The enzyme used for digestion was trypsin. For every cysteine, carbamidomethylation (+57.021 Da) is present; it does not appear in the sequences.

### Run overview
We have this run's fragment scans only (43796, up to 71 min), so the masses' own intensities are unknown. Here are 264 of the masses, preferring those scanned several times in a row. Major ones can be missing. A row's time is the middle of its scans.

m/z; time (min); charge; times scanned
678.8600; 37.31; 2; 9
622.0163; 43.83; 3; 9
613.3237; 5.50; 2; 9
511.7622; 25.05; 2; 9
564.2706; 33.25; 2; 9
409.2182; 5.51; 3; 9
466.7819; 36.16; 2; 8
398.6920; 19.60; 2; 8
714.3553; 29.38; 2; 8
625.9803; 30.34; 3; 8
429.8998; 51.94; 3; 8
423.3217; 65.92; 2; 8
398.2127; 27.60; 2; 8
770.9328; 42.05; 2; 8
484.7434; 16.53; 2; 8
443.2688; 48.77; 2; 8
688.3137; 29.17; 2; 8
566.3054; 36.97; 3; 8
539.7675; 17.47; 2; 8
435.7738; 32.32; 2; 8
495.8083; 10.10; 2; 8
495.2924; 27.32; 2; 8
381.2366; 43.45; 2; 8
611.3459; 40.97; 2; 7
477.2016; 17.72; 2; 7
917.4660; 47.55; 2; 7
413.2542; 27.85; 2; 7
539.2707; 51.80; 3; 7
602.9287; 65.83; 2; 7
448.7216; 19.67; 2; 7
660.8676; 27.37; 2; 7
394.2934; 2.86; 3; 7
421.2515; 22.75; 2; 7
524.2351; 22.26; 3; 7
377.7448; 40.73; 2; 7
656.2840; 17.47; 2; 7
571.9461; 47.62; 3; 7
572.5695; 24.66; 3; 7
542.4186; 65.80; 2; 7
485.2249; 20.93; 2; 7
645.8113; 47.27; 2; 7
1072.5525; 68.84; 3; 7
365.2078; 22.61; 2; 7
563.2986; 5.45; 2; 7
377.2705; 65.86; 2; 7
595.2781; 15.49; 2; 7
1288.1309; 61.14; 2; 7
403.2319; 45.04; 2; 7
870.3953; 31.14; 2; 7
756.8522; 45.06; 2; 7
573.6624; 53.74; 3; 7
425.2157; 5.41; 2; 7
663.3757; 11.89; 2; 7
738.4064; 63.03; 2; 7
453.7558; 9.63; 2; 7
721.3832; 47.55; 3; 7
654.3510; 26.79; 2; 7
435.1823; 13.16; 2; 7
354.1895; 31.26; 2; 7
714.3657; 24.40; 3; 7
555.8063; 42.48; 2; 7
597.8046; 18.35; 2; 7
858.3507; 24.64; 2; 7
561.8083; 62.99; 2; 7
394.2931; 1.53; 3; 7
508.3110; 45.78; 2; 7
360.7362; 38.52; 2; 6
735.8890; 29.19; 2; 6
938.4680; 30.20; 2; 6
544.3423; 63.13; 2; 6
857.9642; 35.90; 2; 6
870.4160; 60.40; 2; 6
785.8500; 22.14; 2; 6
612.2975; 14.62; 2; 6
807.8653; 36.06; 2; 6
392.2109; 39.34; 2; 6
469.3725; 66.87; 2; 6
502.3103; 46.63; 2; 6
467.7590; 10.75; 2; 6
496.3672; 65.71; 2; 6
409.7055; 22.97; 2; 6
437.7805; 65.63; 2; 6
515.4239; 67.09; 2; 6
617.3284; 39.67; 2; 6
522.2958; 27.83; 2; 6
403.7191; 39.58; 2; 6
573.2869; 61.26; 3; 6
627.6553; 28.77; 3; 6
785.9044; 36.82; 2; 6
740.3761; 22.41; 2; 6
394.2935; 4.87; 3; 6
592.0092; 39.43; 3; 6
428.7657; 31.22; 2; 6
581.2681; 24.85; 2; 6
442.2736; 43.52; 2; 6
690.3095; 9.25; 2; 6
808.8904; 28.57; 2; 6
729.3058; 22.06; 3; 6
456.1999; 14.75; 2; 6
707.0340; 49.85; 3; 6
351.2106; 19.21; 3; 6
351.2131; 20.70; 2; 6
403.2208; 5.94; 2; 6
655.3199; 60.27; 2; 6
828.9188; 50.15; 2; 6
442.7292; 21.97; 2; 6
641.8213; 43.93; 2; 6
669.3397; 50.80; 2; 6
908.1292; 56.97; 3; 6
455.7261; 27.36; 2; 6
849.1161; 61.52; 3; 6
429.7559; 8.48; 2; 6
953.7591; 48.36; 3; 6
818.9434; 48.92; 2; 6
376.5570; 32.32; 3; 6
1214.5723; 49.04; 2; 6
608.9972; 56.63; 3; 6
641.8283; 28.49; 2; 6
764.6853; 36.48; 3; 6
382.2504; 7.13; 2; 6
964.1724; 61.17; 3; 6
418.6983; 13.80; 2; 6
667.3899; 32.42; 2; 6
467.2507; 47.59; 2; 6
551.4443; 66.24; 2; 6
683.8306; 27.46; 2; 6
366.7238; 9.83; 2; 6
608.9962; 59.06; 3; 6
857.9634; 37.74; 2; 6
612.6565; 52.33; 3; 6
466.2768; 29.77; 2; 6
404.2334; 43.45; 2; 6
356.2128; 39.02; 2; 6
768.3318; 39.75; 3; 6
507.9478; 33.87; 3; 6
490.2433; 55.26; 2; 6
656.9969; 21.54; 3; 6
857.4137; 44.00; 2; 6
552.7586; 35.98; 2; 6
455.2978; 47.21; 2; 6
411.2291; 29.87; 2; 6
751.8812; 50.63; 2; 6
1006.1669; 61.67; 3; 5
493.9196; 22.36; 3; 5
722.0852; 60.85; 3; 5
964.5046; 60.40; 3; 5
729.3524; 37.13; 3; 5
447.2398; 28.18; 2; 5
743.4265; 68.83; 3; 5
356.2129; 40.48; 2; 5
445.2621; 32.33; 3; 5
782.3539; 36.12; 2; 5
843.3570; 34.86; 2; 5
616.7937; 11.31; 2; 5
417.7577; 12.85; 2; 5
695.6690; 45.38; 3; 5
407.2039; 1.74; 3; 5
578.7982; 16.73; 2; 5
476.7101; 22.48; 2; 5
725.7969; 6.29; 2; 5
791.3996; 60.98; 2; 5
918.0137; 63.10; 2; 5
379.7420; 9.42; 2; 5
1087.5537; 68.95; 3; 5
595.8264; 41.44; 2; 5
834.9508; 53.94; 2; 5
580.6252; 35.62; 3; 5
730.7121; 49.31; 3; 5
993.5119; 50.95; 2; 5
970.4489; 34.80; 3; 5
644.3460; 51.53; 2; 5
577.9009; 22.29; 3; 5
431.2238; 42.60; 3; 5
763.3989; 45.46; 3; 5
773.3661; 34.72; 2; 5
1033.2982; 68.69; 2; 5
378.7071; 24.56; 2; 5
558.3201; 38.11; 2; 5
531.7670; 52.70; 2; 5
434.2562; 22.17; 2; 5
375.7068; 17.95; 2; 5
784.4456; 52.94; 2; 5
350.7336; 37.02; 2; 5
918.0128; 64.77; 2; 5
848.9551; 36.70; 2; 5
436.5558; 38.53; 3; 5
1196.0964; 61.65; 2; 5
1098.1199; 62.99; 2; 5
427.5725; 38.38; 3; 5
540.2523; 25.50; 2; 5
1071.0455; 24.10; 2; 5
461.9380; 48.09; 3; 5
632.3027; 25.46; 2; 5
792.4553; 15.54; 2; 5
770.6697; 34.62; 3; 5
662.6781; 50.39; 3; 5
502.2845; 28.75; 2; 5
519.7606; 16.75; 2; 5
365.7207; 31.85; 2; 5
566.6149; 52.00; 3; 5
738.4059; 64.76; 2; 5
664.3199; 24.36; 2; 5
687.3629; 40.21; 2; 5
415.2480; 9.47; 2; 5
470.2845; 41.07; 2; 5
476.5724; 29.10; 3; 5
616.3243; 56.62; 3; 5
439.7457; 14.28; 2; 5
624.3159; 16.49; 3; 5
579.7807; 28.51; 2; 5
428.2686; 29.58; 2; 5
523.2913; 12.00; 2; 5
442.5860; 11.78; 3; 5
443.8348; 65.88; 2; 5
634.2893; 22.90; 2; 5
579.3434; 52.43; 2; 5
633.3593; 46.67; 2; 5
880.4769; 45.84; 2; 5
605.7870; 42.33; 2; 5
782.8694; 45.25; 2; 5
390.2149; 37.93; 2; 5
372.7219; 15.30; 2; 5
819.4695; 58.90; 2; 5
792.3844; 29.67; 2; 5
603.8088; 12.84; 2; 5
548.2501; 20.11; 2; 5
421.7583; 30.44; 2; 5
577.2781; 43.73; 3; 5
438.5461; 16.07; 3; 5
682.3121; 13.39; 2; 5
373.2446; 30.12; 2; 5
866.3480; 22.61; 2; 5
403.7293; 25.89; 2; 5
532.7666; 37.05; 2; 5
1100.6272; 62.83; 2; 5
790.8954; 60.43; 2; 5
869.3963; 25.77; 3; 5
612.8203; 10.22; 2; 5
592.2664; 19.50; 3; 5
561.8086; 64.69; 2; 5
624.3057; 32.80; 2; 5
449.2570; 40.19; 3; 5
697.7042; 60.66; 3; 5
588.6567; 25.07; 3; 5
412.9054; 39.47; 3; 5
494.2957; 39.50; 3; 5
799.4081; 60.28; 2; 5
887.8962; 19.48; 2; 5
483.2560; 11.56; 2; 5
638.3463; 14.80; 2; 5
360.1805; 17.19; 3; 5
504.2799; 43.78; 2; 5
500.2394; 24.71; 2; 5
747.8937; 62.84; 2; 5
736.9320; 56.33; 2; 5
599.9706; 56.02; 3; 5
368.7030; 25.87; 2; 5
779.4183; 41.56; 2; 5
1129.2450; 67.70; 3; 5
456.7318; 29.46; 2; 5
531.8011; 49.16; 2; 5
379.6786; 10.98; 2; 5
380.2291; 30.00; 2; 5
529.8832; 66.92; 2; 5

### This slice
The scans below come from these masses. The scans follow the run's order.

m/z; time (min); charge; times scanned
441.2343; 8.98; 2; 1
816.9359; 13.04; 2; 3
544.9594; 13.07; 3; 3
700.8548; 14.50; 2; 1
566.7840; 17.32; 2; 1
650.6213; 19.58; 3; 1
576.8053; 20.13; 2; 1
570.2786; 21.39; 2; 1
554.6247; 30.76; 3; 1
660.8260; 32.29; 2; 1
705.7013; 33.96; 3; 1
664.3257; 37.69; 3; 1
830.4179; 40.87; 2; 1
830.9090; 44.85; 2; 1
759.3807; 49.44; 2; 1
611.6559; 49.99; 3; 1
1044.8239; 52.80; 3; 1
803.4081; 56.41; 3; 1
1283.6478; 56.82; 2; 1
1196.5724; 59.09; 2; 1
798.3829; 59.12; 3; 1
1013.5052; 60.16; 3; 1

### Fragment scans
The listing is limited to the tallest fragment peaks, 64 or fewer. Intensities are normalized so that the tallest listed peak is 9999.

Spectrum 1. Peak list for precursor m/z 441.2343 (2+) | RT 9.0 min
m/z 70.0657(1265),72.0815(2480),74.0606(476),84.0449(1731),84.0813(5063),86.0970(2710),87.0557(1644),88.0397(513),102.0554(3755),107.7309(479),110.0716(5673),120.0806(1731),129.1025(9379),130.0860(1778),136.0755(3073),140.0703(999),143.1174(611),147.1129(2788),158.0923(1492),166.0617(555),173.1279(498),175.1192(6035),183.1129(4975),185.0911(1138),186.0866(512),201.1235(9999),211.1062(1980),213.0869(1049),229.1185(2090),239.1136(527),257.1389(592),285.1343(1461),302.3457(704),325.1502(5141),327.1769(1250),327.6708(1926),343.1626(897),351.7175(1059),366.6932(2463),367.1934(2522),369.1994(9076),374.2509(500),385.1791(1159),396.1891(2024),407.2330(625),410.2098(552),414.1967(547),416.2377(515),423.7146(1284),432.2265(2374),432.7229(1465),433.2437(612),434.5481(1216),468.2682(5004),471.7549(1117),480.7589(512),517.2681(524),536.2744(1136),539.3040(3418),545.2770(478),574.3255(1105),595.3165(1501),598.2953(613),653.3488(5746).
Interpretation: EVNAVGHR
Confidence: 99%
Alternative assignments: n/a
Matched peaks: 175.1192 = y1; 369.1994 = y3; 468.2682 = y4; 539.3040 = y5; 653.3488 = y6; 327.1769 = y6^2; 229.1185 = b2; 343.1626 = b3; 414.1967 = b4; 158.0923 = y1-NH3; 211.1062 = b2-H2O; 325.1502 = b3-H2O; 396.1891 = b4-H2O; 102.0554 = a1; 201.1235 = a2; 432.2265 = p-H2O^2; 432.7229 = p-NH3^2; 186.0866 = NA internal; 72.0815 = Imm-V; 84.0449 = Imm-E-H2O; 87.0557 = Imm-N; 110.0716 = Imm-H

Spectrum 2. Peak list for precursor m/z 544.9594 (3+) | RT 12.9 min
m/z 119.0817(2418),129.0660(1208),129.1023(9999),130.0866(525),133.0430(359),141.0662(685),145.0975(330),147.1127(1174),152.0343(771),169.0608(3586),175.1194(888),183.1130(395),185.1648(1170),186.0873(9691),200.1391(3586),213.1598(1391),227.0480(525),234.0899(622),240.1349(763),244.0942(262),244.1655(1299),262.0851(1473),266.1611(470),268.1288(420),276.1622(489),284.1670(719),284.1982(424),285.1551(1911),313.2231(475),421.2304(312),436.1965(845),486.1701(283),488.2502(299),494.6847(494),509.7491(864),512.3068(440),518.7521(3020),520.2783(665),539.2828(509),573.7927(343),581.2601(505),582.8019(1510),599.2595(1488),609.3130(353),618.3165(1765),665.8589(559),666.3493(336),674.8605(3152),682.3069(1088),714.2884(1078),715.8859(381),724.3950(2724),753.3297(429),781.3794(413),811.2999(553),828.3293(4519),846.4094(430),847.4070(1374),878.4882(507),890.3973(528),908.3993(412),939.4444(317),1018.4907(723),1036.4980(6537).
Interpretation: GQVLAKPGTVTCHHK
Confidence: 99%
Alternative assignments: n/a
Matched peaks: 147.1127 = y1; 421.2304 = y3; 581.2601 = y4; 682.3069 = y5; 781.3794 = y6; 939.4444 = y8; 1036.4980 = y9; 518.7521 = y9^2; 582.8019 = y10^2; 618.3165 = y11^2; 674.8605 = y12^2; 724.3950 = y13^2; 186.0873 = b2; 285.1551 = b3; 129.1023 = y1-H2O; 130.0866 = y1-NH3; 266.1611 = y2-H2O; 1018.4907 = y9-H2O; 509.7491 = y9-H2O^2; 573.7927 = y10-H2O^2; 609.3130 = y11-H2O^2; 665.8589 = y12-H2O^2; 715.8859 = y13-NH3^2; 169.0608 = b2-NH3; 268.1288 = b3-NH3; 666.3493 = b13-H2O^2; 539.2828 = p-NH3^3; 185.1648 = VL-CO internal; 200.1391 = AK internal; 213.1598 = VL internal; 234.0899 = TC-CO internal; 262.0851 = TC internal; 284.1982 = VLA internal; 313.2231 = LAK internal; 133.0430 = Imm-C(cam)

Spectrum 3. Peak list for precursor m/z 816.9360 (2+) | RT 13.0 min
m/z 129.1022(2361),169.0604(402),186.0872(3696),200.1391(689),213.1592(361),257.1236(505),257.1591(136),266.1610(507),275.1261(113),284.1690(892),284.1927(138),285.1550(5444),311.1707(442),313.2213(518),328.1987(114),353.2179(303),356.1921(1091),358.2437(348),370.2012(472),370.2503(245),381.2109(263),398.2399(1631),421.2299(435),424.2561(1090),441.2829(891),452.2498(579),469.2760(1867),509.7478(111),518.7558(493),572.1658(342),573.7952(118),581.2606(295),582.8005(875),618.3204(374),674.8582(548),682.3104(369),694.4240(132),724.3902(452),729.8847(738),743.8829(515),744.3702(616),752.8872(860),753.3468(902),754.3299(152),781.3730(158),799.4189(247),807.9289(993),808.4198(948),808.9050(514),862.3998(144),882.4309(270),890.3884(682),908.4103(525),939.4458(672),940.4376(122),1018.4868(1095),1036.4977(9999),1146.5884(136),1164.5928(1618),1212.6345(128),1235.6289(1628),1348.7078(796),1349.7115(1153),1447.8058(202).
Same neutral mass as scan 2, at another charge and at about the same time. Recurring here: scan 2's y6, y8, y9, y9^2, y10^2, y11^2, y12^2 and y13^2.
Interpretation: GQVLAKPGTVTCHHK
Confidence: 99%
Alternative assignments: n/a
Matched peaks: 284.1690 = y2; 421.2299 = y3; 581.2606 = y4; 682.3104 = y5; 781.3730 = y6; 882.4309 = y7; 939.4458 = y8; 1036.4977 = y9; 518.7558 = y9^2; 1164.5928 = y10; 582.8005 = y10^2; 1235.6289 = y11; 618.3204 = y11^2; 1348.7078 = y12; 674.8582 = y12^2; 724.3902 = y13^2; 186.0872 = b2; 285.1550 = b3; 398.2399 = b4; 469.2760 = b5; 694.4240 = b7; 1212.6345 = b12; 743.8829 = b14^2; 129.1022 = y1-H2O; 266.1610 = y2-H2O; 1018.4868 = y9-H2O; 509.7478 = y9-H2O^2; 1146.5884 = y10-H2O; 573.7952 = y10-H2O^2; 169.0604 = b2-NH3; 381.2109 = b4-NH3; 452.2498 = b5-NH3; 257.1591 = a3; 441.2829 = a5; 807.9289 = p-H2O^2; 808.4198 = p-NH3^2; 200.1391 = AK internal; 213.1592 = VL internal; 275.1261 = HH internal; 313.2213 = LAK internal; 1349.7115 = y12 isotope

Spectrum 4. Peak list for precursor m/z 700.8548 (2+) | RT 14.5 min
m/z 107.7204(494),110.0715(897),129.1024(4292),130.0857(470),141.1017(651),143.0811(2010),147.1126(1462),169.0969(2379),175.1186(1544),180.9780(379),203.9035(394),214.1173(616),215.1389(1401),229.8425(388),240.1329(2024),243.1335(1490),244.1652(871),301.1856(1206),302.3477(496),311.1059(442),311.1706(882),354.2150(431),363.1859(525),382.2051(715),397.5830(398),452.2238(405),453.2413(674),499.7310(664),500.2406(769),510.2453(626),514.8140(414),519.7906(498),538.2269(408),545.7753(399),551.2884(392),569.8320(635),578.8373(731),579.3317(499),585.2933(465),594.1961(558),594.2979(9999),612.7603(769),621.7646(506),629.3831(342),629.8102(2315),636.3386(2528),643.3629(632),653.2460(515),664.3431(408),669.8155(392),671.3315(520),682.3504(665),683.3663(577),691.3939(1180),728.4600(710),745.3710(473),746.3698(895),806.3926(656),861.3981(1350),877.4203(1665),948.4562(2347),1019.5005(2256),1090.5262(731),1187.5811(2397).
Interpretation: AAAPAAAADAEKSEK
Confidence: 99%
Alternative assignments: n/a
Matched peaks: 147.1126 = y1; 363.1859 = y3; 806.3926 = y7; 877.4203 = y8; 948.4562 = y9; 1019.5005 = y10; 510.2453 = y10^2; 1090.5262 = y11; 545.7753 = y11^2; 1187.5811 = y12; 594.2979 = y12^2; 629.8102 = y13^2; 143.0811 = b2; 214.1173 = b3; 311.1706 = b4; 382.2051 = b5; 453.2413 = b6; 129.1024 = y1-H2O; 130.0857 = y1-NH3; 585.2933 = y12-H2O^2; 141.1017 = AP-CO internal; 169.0969 = AP internal; 240.1329 = AAP internal

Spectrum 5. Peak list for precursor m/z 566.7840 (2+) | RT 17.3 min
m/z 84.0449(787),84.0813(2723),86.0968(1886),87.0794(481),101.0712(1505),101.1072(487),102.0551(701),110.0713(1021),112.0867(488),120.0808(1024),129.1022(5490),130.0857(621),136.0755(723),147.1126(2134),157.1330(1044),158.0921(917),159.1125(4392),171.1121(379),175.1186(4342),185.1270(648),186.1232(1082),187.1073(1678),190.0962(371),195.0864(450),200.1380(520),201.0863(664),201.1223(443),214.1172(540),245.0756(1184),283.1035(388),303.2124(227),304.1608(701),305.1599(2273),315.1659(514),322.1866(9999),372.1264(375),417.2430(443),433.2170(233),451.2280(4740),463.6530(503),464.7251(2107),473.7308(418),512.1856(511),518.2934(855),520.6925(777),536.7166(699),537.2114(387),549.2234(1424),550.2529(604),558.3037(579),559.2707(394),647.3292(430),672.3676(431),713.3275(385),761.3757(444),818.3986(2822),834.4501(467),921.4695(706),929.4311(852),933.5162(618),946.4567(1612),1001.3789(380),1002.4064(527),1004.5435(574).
Interpretation: SVQGNETIER
Confidence: 99%
Alternative assignments: n/a
Matched peaks: 175.1186 = y1; 304.1608 = y2; 417.2430 = y3; 518.2934 = y4; 647.3292 = y5; 761.3757 = y6; 818.3986 = y7; 946.4567 = y8; 473.7308 = y8^2; 187.1073 = b2; 315.1659 = b3; 158.0921 = y1-NH3; 929.4311 = y8-NH3; 464.7251 = y8-H2O^2; 159.1125 = a2; 84.0449 = Imm-E-H2O; 86.0968 = Imm-L/I; 101.0712 = Imm-Q; 102.0551 = Imm-E; 112.0867 = Imm-R-NH3

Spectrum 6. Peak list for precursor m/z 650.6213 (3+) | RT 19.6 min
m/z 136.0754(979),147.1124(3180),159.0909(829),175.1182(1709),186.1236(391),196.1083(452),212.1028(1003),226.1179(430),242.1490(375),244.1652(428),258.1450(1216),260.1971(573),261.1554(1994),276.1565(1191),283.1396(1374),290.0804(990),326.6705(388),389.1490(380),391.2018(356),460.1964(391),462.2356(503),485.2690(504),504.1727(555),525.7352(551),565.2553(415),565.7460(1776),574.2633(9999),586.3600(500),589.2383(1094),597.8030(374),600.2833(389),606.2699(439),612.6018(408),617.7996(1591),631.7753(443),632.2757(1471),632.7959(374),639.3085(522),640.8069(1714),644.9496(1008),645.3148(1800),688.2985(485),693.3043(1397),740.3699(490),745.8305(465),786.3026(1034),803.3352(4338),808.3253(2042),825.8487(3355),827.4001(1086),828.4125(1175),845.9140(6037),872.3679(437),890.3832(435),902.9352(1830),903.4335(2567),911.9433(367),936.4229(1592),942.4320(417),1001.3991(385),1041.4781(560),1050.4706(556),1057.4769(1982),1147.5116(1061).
Interpretation: NGKCEVDPNKDCAWEK
Confidence: 99%
Alternative assignments: n/a
Matched peaks: 147.1124 = y1; 276.1565 = y2; 462.2356 = y3; 693.3043 = y5; 808.3253 = y6; 936.4229 = y7; 1050.4706 = y8; 525.7352 = y8^2; 1147.5116 = y9; 574.2633 = y9^2; 631.7753 = y10^2; 745.8305 = y12^2; 825.8487 = y13^2; 612.6018 = y15^3; 460.1964 = b4; 589.2383 = b5; 688.2985 = b6; 803.3352 = b7; 258.1450 = y2-H2O; 565.2553 = y9-H2O^2; 565.7460 = y9-NH3^2; 283.1396 = b3-NH3; 786.3026 = b7-NH3; 644.9496 = p-NH3^3; 186.1236 = GK internal; 212.1028 = PN internal; 290.0804 = CE internal; 389.1490 = CEV internal; 504.1727 = CEVD internal; 159.0909 = Imm-W

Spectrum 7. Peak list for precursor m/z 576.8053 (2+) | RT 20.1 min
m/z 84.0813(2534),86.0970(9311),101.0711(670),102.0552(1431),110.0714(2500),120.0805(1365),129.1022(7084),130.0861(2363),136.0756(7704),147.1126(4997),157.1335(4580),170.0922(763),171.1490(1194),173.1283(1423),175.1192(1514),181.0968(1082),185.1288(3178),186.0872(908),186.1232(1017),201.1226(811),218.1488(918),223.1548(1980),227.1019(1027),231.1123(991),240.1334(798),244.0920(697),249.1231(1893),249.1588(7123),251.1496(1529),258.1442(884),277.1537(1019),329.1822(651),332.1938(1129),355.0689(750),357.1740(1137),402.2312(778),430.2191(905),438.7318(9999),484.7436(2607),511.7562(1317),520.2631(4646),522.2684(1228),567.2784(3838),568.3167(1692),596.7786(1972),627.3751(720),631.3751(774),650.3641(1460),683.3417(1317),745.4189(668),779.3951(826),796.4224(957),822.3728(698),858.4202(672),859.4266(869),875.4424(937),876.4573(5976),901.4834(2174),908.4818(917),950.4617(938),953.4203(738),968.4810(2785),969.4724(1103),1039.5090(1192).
Interpretation: LYPEKFNNK
Confidence: 75%
Alternative assignments: IYPEKFNNK, probability 20%
Matched peaks (best match): 147.1126 = y1; 522.2684 = y4; 650.3641 = y5; 779.3951 = y6; 876.4573 = y7; 438.7318 = y7^2; 1039.5090 = y8; 520.2631 = y8^2; 277.1537 = b2; 129.1022 = y1-H2O; 130.0861 = y1-NH3; 859.4266 = y7-NH3; 430.2191 = y7-NH3^2; 511.7562 = y8-NH3^2; 249.1588 = a2; 227.1019 = PE internal; 240.1334 = EK-H2O internal; 258.1442 = EK internal; 84.0813 = Imm-K-NH3; 86.0970 = Imm-L/I; 102.0552 = Imm-E; 120.0805 = Imm-F; 136.0756 = Imm-Y

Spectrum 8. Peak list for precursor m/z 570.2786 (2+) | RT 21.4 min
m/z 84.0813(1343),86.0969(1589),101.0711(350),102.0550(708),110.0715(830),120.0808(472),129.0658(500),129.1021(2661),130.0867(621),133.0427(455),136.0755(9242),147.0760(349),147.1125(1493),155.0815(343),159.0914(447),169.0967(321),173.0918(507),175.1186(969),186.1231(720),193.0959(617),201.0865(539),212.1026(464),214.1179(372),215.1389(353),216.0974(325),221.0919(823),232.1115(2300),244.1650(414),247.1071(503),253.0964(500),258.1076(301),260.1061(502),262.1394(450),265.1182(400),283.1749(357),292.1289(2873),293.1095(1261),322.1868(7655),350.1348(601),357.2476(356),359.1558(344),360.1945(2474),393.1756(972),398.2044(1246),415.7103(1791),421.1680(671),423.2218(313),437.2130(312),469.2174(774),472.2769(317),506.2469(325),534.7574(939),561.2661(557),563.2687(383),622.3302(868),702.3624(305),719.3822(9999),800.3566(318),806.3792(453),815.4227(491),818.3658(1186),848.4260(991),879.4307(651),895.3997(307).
Interpretation: AGYEPGKDFR
Confidence: 99%
Alternative assignments: n/a
Matched peaks: 175.1186 = y1; 322.1868 = y2; 437.2130 = y3; 622.3302 = y5; 719.3822 = y6; 360.1945 = y6^2; 848.4260 = y7; 506.2469 = y8^2; 534.7574 = y9^2; 129.0658 = b2; 292.1289 = b3; 421.1680 = b4; 818.3658 = b8; 702.3624 = y6-NH3; 415.7103 = y7-H2O^2; 800.3566 = b8-H2O; 101.0711 = a2; 393.1756 = a4; 561.2661 = p-H2O^2; 155.0815 = PG internal; 186.1231 = GK internal; 193.0959 = GY-CO internal; 221.0919 = GY internal; 283.1749 = PGK internal; 350.1348 = GYE internal; 398.2044 = PGKD internal; 84.0813 = Imm-K-NH3; 102.0550 = Imm-E; 120.0808 = Imm-F; 136.0755 = Imm-Y

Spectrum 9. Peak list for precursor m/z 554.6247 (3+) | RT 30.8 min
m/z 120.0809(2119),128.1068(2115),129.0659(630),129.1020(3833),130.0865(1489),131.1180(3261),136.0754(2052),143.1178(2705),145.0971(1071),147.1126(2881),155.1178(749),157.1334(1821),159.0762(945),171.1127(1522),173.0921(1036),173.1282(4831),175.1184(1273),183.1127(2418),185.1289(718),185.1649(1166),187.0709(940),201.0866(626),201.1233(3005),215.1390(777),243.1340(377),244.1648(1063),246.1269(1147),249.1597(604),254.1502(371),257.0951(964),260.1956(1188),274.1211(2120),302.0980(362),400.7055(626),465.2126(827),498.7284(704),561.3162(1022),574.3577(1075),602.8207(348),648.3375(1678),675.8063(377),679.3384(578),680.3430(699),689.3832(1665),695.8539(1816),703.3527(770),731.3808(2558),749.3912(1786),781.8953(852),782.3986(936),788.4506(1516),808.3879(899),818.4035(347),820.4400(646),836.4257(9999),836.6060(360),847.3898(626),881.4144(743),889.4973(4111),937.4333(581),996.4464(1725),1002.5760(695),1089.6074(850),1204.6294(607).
Interpretation: VTAGEDSITVDGKEIK
Confidence: 99%
Alternative assignments: n/a
Matched peaks: 147.1126 = y1; 260.1956 = y2; 574.3577 = y5; 689.3832 = y6; 788.4506 = y7; 889.4973 = y8; 1002.5760 = y9; 1089.6074 = y10; 1204.6294 = y11; 602.8207 = y11^2; 695.8539 = y13^2; 731.3808 = y14^2; 781.8953 = y15^2; 201.1233 = b2; 129.1020 = y1-H2O; 130.0865 = y1-NH3; 183.1127 = b2-H2O; 254.1502 = b3-H2O; 173.1282 = a2; 244.1648 = a3; 302.0980 = GED internal; 782.3986 = y15^2 isotope

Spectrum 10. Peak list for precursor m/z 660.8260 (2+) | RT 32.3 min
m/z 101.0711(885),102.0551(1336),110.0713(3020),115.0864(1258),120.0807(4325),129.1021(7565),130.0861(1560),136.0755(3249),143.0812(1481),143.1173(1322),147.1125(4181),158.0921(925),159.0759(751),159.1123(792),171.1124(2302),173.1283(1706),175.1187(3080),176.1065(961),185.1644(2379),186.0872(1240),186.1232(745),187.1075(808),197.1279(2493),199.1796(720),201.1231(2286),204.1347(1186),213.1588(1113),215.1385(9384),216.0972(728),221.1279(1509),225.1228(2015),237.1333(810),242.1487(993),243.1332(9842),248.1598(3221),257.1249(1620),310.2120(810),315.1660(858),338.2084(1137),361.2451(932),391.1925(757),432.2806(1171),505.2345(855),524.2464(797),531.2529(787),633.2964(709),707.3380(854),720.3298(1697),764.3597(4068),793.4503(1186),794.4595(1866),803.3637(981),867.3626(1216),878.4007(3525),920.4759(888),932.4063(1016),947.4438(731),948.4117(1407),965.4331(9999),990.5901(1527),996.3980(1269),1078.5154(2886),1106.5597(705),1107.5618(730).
Interpretation: ELISNGCDAITK
Confidence: 99%
Alternative assignments: n/a
Matched peaks: 147.1125 = y1; 248.1598 = y2; 361.2451 = y3; 432.2806 = y4; 707.3380 = y6; 764.3597 = y7; 878.4007 = y8; 965.4331 = y9; 1078.5154 = y10; 243.1332 = b2; 129.1021 = y1-H2O; 130.0861 = y1-NH3; 948.4117 = y9-NH3; 531.2529 = y10-NH3^2; 225.1228 = b2-H2O; 338.2084 = b3-H2O; 102.0551 = a1; 215.1385 = a2; 173.1283 = IS-CO internal; 201.1231 = IS internal; 315.1660 = ISN internal

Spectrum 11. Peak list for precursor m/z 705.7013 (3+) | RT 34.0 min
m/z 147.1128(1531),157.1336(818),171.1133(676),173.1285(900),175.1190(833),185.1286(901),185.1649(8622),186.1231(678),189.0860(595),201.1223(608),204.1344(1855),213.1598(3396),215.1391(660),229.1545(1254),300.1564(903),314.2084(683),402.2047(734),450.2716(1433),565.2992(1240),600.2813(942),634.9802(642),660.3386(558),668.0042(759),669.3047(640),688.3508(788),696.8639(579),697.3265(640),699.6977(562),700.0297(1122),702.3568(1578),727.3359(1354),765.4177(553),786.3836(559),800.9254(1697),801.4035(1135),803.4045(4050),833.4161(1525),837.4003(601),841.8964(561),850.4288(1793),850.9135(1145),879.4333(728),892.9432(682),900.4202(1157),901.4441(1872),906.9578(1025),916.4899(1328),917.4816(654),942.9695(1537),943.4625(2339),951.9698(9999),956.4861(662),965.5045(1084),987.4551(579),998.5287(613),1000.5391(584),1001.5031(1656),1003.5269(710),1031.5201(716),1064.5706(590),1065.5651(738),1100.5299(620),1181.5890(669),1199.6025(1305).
Interpretation: LVTVARDENNSITHDFVGK
Confidence: 99%
Alternative assignments: n/a
Matched peaks: 147.1128 = y1; 204.1344 = y2; 450.2716 = y4; 565.2992 = y5; 702.3568 = y6; 803.4045 = y7; 402.2047 = y7^2; 916.4899 = y8; 1003.5269 = y9; 901.4441 = y16^2; 951.9698 = y17^2; 634.9802 = y17^3; 1001.5031 = y18^2; 668.0042 = y18^3; 213.1598 = b2; 314.2084 = b3; 998.5287 = b9; 1199.6025 = b11; 833.4161 = b15^2; 956.4861 = b17^2; 186.1231 = y2-H2O; 786.3836 = y7-NH3; 1100.5299 = y10-NH3; 942.9695 = y17-H2O^2; 943.4625 = y17-NH3^2; 1181.5890 = b11-H2O; 185.1649 = a2; 699.6977 = p-H2O^3; 700.0297 = p-NH3^3; 171.1133 = VA internal; 173.1285 = VT-CO internal; 201.1223 = VT internal; 215.1391 = IT internal

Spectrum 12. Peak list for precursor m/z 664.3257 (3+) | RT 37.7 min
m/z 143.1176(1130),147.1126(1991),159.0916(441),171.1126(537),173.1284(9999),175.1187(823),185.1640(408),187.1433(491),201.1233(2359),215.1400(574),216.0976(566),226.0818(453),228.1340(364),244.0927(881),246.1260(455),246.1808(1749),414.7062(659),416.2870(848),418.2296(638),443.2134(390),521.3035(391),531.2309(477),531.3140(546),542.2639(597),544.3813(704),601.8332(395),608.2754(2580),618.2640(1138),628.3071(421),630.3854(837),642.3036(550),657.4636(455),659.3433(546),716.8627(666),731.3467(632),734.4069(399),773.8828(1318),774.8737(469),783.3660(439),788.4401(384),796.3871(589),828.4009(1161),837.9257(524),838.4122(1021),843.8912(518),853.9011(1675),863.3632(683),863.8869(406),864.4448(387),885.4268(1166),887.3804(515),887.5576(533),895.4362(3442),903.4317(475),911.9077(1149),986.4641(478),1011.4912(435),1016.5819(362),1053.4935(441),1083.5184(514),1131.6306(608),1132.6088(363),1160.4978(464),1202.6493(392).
Interpretation: SLNENDDADETEIKGLVK isolated at M+1
Confidence: 99%
Alternative assignments: n/a
Matched peaks: 147.1126 = y1; 246.1808 = y2; 416.2870 = y4; 544.3813 = y5; 657.4636 = y6; 887.5576 = y8; 1016.5819 = y9; 1131.6306 = y10; 1202.6493 = y11; 601.8332 = y11^2; 659.3433 = y12^2; 716.8627 = y13^2; 773.8828 = y14^2; 838.4122 = y15^2; 895.4362 = y16^2; 201.1233 = b2; 863.8869 = b16-H2O^2; 173.1284 = a2; 143.1176 = GL-CO internal; 171.1126 = GL internal; 216.0976 = NE-CO internal; 226.0818 = NE-H2O internal; 228.1340 = LN internal; 244.0927 = NE internal

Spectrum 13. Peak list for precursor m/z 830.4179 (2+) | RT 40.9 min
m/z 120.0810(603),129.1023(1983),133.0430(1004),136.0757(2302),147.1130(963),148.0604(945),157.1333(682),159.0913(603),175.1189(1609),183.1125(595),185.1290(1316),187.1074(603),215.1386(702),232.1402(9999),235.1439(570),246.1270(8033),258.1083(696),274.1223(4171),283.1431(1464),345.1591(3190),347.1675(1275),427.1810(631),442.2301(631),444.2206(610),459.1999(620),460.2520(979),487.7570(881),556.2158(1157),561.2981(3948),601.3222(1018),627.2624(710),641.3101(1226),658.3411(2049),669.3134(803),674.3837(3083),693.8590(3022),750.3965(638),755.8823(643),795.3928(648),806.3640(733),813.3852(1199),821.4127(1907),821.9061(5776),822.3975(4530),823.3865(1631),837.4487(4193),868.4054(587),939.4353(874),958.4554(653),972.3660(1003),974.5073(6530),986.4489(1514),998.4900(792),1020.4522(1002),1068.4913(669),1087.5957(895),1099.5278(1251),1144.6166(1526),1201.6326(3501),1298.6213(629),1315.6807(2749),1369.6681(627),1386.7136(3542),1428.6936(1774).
Interpretation: CLANGGIHYITLDGR
Confidence: 99%
Alternative assignments: n/a
Matched peaks: 175.1189 = y1; 232.1402 = y2; 347.1675 = y3; 460.2520 = y4; 561.2981 = y5; 674.3837 = y6; 837.4487 = y7; 974.5073 = y8; 487.7570 = y8^2; 1087.5957 = y9; 1144.6166 = y10; 1201.6326 = y11; 601.3222 = y11^2; 1315.6807 = y12; 658.3411 = y12^2; 1386.7136 = y13; 693.8590 = y13^2; 750.3965 = y14^2; 274.1223 = b2; 345.1591 = b3; 459.1999 = b4; 823.3865 = b8; 986.4489 = b9; 1099.5278 = b10; 1428.6936 = b13; 556.2158 = b6-NH3; 806.3640 = b8-NH3; 133.0430 = a1; 246.1270 = a2; 795.3928 = a8; 958.4554 = a9; 821.4127 = p-H2O^2; 821.9061 = p-NH3^2; 157.1333 = LA-CO internal; 185.1290 = LA internal; 215.1386 = IT internal; 136.0757 = Imm-Y

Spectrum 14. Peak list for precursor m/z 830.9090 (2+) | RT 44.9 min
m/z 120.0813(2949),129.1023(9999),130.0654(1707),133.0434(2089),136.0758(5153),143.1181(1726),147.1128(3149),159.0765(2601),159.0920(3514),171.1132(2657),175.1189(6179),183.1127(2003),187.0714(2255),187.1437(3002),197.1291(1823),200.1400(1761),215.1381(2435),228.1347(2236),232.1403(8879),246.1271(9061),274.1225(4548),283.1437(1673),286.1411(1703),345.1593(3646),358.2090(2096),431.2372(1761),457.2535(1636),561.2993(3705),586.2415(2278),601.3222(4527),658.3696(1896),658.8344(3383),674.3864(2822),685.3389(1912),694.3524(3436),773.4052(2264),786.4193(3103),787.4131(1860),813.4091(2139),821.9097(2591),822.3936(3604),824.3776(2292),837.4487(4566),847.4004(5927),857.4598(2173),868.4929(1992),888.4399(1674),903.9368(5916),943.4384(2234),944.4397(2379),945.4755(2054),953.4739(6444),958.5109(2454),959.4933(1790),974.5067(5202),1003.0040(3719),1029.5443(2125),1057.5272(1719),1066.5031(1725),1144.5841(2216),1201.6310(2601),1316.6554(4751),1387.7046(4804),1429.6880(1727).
Relative to scan 13, the neutral mass is about 0.98 Da heavier. Recurring here: that scan's y1, y2, y5, y6, y7, y8, y11 and y11^2. Moved by the same mass, divided by the ion's charge: scan 13's b8 to 824.3776, b13 to 1429.6880, y12 to 1316.6554, y12^2 to 658.8344, y13 to 1387.7046.
Interpretation: CLAN(+0.98)GGIHYITLDGR
Confidence: 99%
Alternative assignments: n/a
Matched peaks: 175.1189 = y1; 232.1403 = y2; 561.2993 = y5; 674.3864 = y6; 837.4487 = y7; 974.5067 = y8; 1201.6310 = y11; 601.3222 = y11^2; 1316.6554 = y12; 658.8344 = y12^2; 1387.7046 = y13; 694.3524 = y13^2; 274.1225 = b2; 345.1593 = b3; 824.3776 = b8; 1429.6880 = b13; 685.3389 = y13-H2O^2; 133.0434 = a1; 246.1271 = a2; 821.9097 = p-H2O^2; 822.3936 = p-NH3^2; 143.1181 = GI-CO internal; 159.0765 = AN(+0.98)-CO internal; 171.1132 = GI internal; 187.0714 = AN(+0.98) internal; 187.1437 = IT-CO internal; 197.1291 = IT-H2O internal; 215.1381 = IT internal; 228.1347 = GGI internal; 286.1411 = LDG internal; 136.0758 = Imm-Y

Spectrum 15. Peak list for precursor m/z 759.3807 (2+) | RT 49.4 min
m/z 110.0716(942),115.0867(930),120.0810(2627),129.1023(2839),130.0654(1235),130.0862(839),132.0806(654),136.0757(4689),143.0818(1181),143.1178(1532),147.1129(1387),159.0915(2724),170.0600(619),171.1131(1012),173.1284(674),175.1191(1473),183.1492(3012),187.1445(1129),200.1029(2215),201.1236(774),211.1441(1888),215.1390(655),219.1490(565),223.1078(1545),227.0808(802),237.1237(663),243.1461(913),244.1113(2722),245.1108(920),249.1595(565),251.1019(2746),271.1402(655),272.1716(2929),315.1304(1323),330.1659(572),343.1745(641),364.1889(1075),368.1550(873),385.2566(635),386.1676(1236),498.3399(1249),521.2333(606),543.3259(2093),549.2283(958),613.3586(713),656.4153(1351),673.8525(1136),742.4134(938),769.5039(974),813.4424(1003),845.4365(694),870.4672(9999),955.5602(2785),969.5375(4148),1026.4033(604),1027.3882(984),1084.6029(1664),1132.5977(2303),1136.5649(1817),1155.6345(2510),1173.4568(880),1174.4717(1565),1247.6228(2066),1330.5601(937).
Interpretation: AAGADYVGAEDLIPR
Confidence: 99%
Alternative assignments: n/a
Matched peaks: 175.1191 = y1; 272.1716 = y2; 385.2566 = y3; 498.3399 = y4; 742.4134 = y6; 813.4424 = y7; 870.4672 = y8; 969.5375 = y9; 1132.5977 = y10; 1247.6228 = y11; 143.0818 = b2; 200.1029 = b3; 271.1402 = b4; 386.1676 = b5; 549.2283 = b6; 368.1550 = b5-H2O; 115.0867 = a2; 243.1461 = a4; 521.2333 = a6; 183.1492 = IP-CO internal; 211.1441 = IP internal; 315.1304 = AGAD internal; 136.0757 = Imm-Y

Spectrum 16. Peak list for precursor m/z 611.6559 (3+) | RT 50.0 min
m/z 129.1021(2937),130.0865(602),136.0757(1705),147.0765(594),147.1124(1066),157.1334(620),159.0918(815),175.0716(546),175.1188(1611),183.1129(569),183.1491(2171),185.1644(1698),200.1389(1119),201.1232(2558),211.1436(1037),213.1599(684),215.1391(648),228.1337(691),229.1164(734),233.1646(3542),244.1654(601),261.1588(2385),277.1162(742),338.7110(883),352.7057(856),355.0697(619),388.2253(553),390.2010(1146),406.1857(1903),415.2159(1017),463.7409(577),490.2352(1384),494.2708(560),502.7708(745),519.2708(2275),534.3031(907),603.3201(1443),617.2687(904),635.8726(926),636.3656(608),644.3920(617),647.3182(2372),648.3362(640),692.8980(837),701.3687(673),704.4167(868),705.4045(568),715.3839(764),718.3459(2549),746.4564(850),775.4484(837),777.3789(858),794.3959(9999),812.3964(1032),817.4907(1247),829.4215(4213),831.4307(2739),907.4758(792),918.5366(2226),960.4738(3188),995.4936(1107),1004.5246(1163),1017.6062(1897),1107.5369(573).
Interpretation: VLKDAGMNPIFQLACR
Confidence: 99%
Alternative assignments: n/a
Matched peaks: 175.1188 = y1; 406.1857 = y3; 519.2708 = y4; 794.3959 = y6; 907.4758 = y7; 1004.5246 = y8; 502.7708 = y8^2; 213.1599 = b2; 715.3839 = b7; 829.4215 = b8; 415.2159 = b8^2; 463.7409 = b9^2; 777.3789 = y6-NH3; 812.3964 = b8-NH3; 185.1644 = a2

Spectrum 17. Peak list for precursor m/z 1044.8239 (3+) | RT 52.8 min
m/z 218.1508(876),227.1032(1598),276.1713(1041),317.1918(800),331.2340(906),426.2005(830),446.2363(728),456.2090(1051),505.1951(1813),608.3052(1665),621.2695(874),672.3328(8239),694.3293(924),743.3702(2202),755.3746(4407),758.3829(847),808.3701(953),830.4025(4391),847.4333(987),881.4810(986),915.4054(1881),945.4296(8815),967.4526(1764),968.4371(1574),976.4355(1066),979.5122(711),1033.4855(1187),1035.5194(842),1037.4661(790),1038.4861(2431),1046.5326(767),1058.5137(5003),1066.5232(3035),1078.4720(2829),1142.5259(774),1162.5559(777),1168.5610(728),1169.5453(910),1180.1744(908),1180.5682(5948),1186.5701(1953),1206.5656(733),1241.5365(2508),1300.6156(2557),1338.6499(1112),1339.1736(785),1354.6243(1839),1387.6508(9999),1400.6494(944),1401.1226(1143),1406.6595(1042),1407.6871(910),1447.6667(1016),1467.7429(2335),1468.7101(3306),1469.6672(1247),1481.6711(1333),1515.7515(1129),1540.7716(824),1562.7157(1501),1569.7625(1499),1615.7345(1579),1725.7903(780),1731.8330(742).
Interpretation: no peptide assigned

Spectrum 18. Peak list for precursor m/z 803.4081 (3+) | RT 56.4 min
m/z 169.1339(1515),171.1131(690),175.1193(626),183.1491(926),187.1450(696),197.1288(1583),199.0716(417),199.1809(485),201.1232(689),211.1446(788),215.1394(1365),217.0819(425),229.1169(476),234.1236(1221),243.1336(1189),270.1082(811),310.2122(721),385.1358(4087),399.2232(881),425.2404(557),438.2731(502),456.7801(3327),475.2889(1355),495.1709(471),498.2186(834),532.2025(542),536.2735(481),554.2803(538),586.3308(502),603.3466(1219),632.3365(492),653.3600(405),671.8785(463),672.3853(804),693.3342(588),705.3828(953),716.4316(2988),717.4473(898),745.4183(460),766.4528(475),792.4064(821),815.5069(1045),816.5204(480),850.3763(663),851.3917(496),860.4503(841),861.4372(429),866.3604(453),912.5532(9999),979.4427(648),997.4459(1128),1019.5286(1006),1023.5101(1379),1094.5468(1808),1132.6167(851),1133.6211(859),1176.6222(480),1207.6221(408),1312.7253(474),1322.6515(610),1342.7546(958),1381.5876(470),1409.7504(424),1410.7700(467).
Interpretation: ELLSEYDFPGDDIPVIQGSALK isolated at M+2
Confidence: 90%
Alternative assignments: n/a
Matched peaks: 475.2889 = y5; 603.3466 = y6; 716.4316 = y7; 815.5069 = y8; 912.5532 = y9; 456.7801 = y9^2; 1312.7253 = y13; 1409.7504 = y14; 705.3828 = y14^2; 243.1336 = b2; 850.3763 = b7; 997.4459 = b8; 1381.5876 = b12; 201.1232 = y4-NH3^2; 586.3308 = y6-NH3; 425.2404 = b4-H2O; 554.2803 = b5-H2O; 979.4427 = b8-H2O; 215.1394 = a2; 169.1339 = PV-CO internal; 183.1491 = IP-CO internal; 197.1288 = PV internal; 199.0716 = SE-H2O internal; 211.1446 = IP internal; 217.0819 = SE internal; 229.1169 = DI internal; 270.1082 = PGD internal; 310.2122 = IPV internal; 385.1358 = PGDD internal; 438.2731 = PVIQ internal; 495.1709 = SEYD internal; 498.2186 = PGDDI internal

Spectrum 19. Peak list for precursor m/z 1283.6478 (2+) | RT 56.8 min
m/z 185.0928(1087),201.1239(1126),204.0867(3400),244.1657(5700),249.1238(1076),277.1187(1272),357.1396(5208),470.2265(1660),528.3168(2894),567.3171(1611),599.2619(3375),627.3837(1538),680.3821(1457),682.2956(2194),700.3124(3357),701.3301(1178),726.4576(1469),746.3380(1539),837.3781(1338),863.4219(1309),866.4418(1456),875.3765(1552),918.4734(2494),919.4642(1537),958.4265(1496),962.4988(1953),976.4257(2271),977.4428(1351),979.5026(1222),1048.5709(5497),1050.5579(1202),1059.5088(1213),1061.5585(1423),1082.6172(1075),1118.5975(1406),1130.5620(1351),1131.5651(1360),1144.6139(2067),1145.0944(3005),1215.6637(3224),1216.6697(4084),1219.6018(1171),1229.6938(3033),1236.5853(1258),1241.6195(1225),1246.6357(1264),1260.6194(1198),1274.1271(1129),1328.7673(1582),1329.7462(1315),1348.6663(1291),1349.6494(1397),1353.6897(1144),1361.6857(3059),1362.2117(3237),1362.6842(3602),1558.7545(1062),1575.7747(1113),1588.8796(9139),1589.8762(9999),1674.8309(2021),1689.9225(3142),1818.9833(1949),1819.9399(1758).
Interpretation: FEPSGDLETPYVFEQVVVGGAVPK isolated at M+2
Confidence: 90%
Alternative assignments: n/a
Matched peaks: 244.1657 = y2; 528.3168 = y6; 627.3837 = y7; 726.4576 = y8; 1082.6172 = y11; 1229.6938 = y12; 1328.7673 = y13; 1588.8796 = y15; 1689.9225 = y16; 1818.9833 = y17; 1144.6139 = y22^2; 277.1187 = b2; 746.3380 = b7; 875.3765 = b8; 976.4257 = b9; 958.4265 = b9-H2O; 249.1238 = a2; 1274.1271 = p-NH3^2; 357.1396 = PSGD internal; 470.2265 = PSGDL internal; 1589.8762 = y15 isotope

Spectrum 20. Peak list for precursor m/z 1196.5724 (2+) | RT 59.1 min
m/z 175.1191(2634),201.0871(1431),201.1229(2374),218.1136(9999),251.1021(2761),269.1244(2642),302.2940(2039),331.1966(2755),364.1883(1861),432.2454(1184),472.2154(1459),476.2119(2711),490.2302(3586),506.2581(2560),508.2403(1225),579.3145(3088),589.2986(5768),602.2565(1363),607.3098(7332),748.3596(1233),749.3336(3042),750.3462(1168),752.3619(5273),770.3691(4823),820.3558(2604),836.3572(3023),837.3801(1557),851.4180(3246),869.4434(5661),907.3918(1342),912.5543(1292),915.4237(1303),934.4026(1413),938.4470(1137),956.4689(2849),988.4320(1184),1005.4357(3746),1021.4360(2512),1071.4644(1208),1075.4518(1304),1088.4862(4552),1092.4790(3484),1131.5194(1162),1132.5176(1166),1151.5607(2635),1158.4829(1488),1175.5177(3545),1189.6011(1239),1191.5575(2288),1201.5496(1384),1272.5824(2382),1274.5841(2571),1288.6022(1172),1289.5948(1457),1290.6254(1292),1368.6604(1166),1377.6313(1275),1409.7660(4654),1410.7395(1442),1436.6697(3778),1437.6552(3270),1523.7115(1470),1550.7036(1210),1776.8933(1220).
Interpretation: SYLSGVYVSPDGAFNFANATLAQ
Confidence: 90%
Alternative assignments: n/a
Matched peaks: 218.1136 = y2; 331.1966 = y3; 432.2454 = y4; 1436.6697 = y14; 1523.7115 = y15; 251.1021 = b2; 364.1883 = b3; 508.2403 = b5; 607.3098 = b6; 770.3691 = b7; 869.4434 = b8; 956.4689 = b9; 201.0871 = y2-NH3; 490.2302 = b5-H2O; 589.2986 = b6-H2O; 752.3619 = b7-H2O; 851.4180 = b8-H2O; 938.4470 = b9-H2O; 579.3145 = a6; 201.1229 = LS internal; 602.2565 = PDGAFN internal

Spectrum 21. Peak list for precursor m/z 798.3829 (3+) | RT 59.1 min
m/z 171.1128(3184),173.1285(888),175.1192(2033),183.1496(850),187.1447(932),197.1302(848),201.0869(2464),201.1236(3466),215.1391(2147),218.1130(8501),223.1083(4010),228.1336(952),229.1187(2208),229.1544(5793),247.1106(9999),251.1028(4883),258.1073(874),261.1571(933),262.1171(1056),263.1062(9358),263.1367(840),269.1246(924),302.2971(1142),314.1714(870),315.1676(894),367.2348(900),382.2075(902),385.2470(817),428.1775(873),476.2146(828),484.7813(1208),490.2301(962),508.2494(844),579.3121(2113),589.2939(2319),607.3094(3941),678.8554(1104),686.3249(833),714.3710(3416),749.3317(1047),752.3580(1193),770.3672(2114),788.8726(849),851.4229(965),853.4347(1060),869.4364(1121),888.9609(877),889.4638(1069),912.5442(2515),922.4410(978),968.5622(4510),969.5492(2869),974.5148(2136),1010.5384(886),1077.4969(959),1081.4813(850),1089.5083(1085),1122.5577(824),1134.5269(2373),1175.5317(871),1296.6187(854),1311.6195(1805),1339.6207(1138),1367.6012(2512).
Interpretation: SYLSGVYVSPDGAFNFAN(+0.98)ATLAQ
Confidence: 40%
Alternative assignments: SYLSGVYVSPDGAFN(+0.98)FANATLAQ, probability 40%; SYLSGVYVSPDGAFNFANATLAQ isolated at M+1, probability 10%
Matched peaks (best match): 218.1130 = y2; 251.1028 = b2; 508.2494 = b5; 607.3094 = b6; 770.3672 = b7; 869.4364 = b8; 1296.6187 = b13; 201.0869 = y2-NH3; 314.1714 = y3-NH3; 490.2301 = b5-H2O; 589.2939 = b6-H2O; 752.3580 = b7-H2O; 851.4229 = b8-H2O; 223.1083 = a2; 579.3121 = a6; 258.1073 = AN(+0.98)A internal

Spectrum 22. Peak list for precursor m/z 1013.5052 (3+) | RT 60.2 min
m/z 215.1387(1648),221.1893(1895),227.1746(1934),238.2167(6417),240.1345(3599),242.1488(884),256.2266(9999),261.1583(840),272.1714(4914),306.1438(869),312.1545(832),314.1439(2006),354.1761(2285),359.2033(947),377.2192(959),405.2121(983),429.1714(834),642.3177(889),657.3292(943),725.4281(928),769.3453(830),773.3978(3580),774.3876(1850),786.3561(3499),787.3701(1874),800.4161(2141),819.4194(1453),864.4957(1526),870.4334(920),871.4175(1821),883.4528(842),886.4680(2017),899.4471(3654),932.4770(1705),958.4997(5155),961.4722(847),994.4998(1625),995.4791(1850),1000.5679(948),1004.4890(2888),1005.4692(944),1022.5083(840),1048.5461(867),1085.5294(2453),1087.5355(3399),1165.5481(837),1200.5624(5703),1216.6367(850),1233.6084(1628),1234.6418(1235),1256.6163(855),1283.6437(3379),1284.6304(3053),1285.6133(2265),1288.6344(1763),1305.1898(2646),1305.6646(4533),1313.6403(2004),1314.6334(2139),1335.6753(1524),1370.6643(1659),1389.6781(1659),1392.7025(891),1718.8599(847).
Interpretation: SSVETARDSLSDKIAYLTEFLGGEYER isolated at M+2
Confidence: 25%
Alternative assignments: n/a
Matched peaks: 1200.5624 = y10; 1313.6403 = y11; 657.3292 = y11^2; 774.3876 = y13^2; 1285.6133 = b24^2; 886.4680 = y15-NH3^2; 1087.5355 = y19-NH3^2; 1314.6334 = y11 isotope

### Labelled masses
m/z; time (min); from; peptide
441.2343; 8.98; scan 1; EVNAVGHR
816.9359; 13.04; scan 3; GQVLAKPGTVTCHHK
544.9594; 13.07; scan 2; GQVLAKPGTVTCHHK
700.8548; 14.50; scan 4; AAAPAAAADAEKSEK
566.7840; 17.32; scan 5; SVQGNETIER
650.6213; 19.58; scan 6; NGKCEVDPNKDCAWEK
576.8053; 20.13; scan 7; LYPEKFNNK (I or L uncertain)
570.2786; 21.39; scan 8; AGYEPGKDFR
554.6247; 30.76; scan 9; VTAGEDSITVDGKEIK
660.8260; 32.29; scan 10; ELISNGCDAITK
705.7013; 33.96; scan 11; LVTVARDENNSITHDFVGK
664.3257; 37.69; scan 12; SLNENDDADETEIKGLVK isolated at M+1
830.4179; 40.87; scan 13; CLANGGIHYITLDGR
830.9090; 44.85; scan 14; CLAN(+0.98)GGIHYITLDGR
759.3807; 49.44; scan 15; AAGADYVGAEDLIPR
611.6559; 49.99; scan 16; VLKDAGMNPIFQLACR
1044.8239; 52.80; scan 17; no label
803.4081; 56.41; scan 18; ELLSEYDFPGDDIPVIQGSALK isolated at M+2
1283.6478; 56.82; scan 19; FEPSGDLETPYVFEQVVVGGAVPK isolated at M+2
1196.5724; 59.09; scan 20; SYLSGVYVSPDGAFNFANATLAQ
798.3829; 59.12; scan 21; SYLSGVYVSPDGAFNFAN(+0.98)ATLAQ (uncertain)
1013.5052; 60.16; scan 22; SSVETARDSLSDKIAYLTEFLGGEYER isolated at M+2 (only a guess)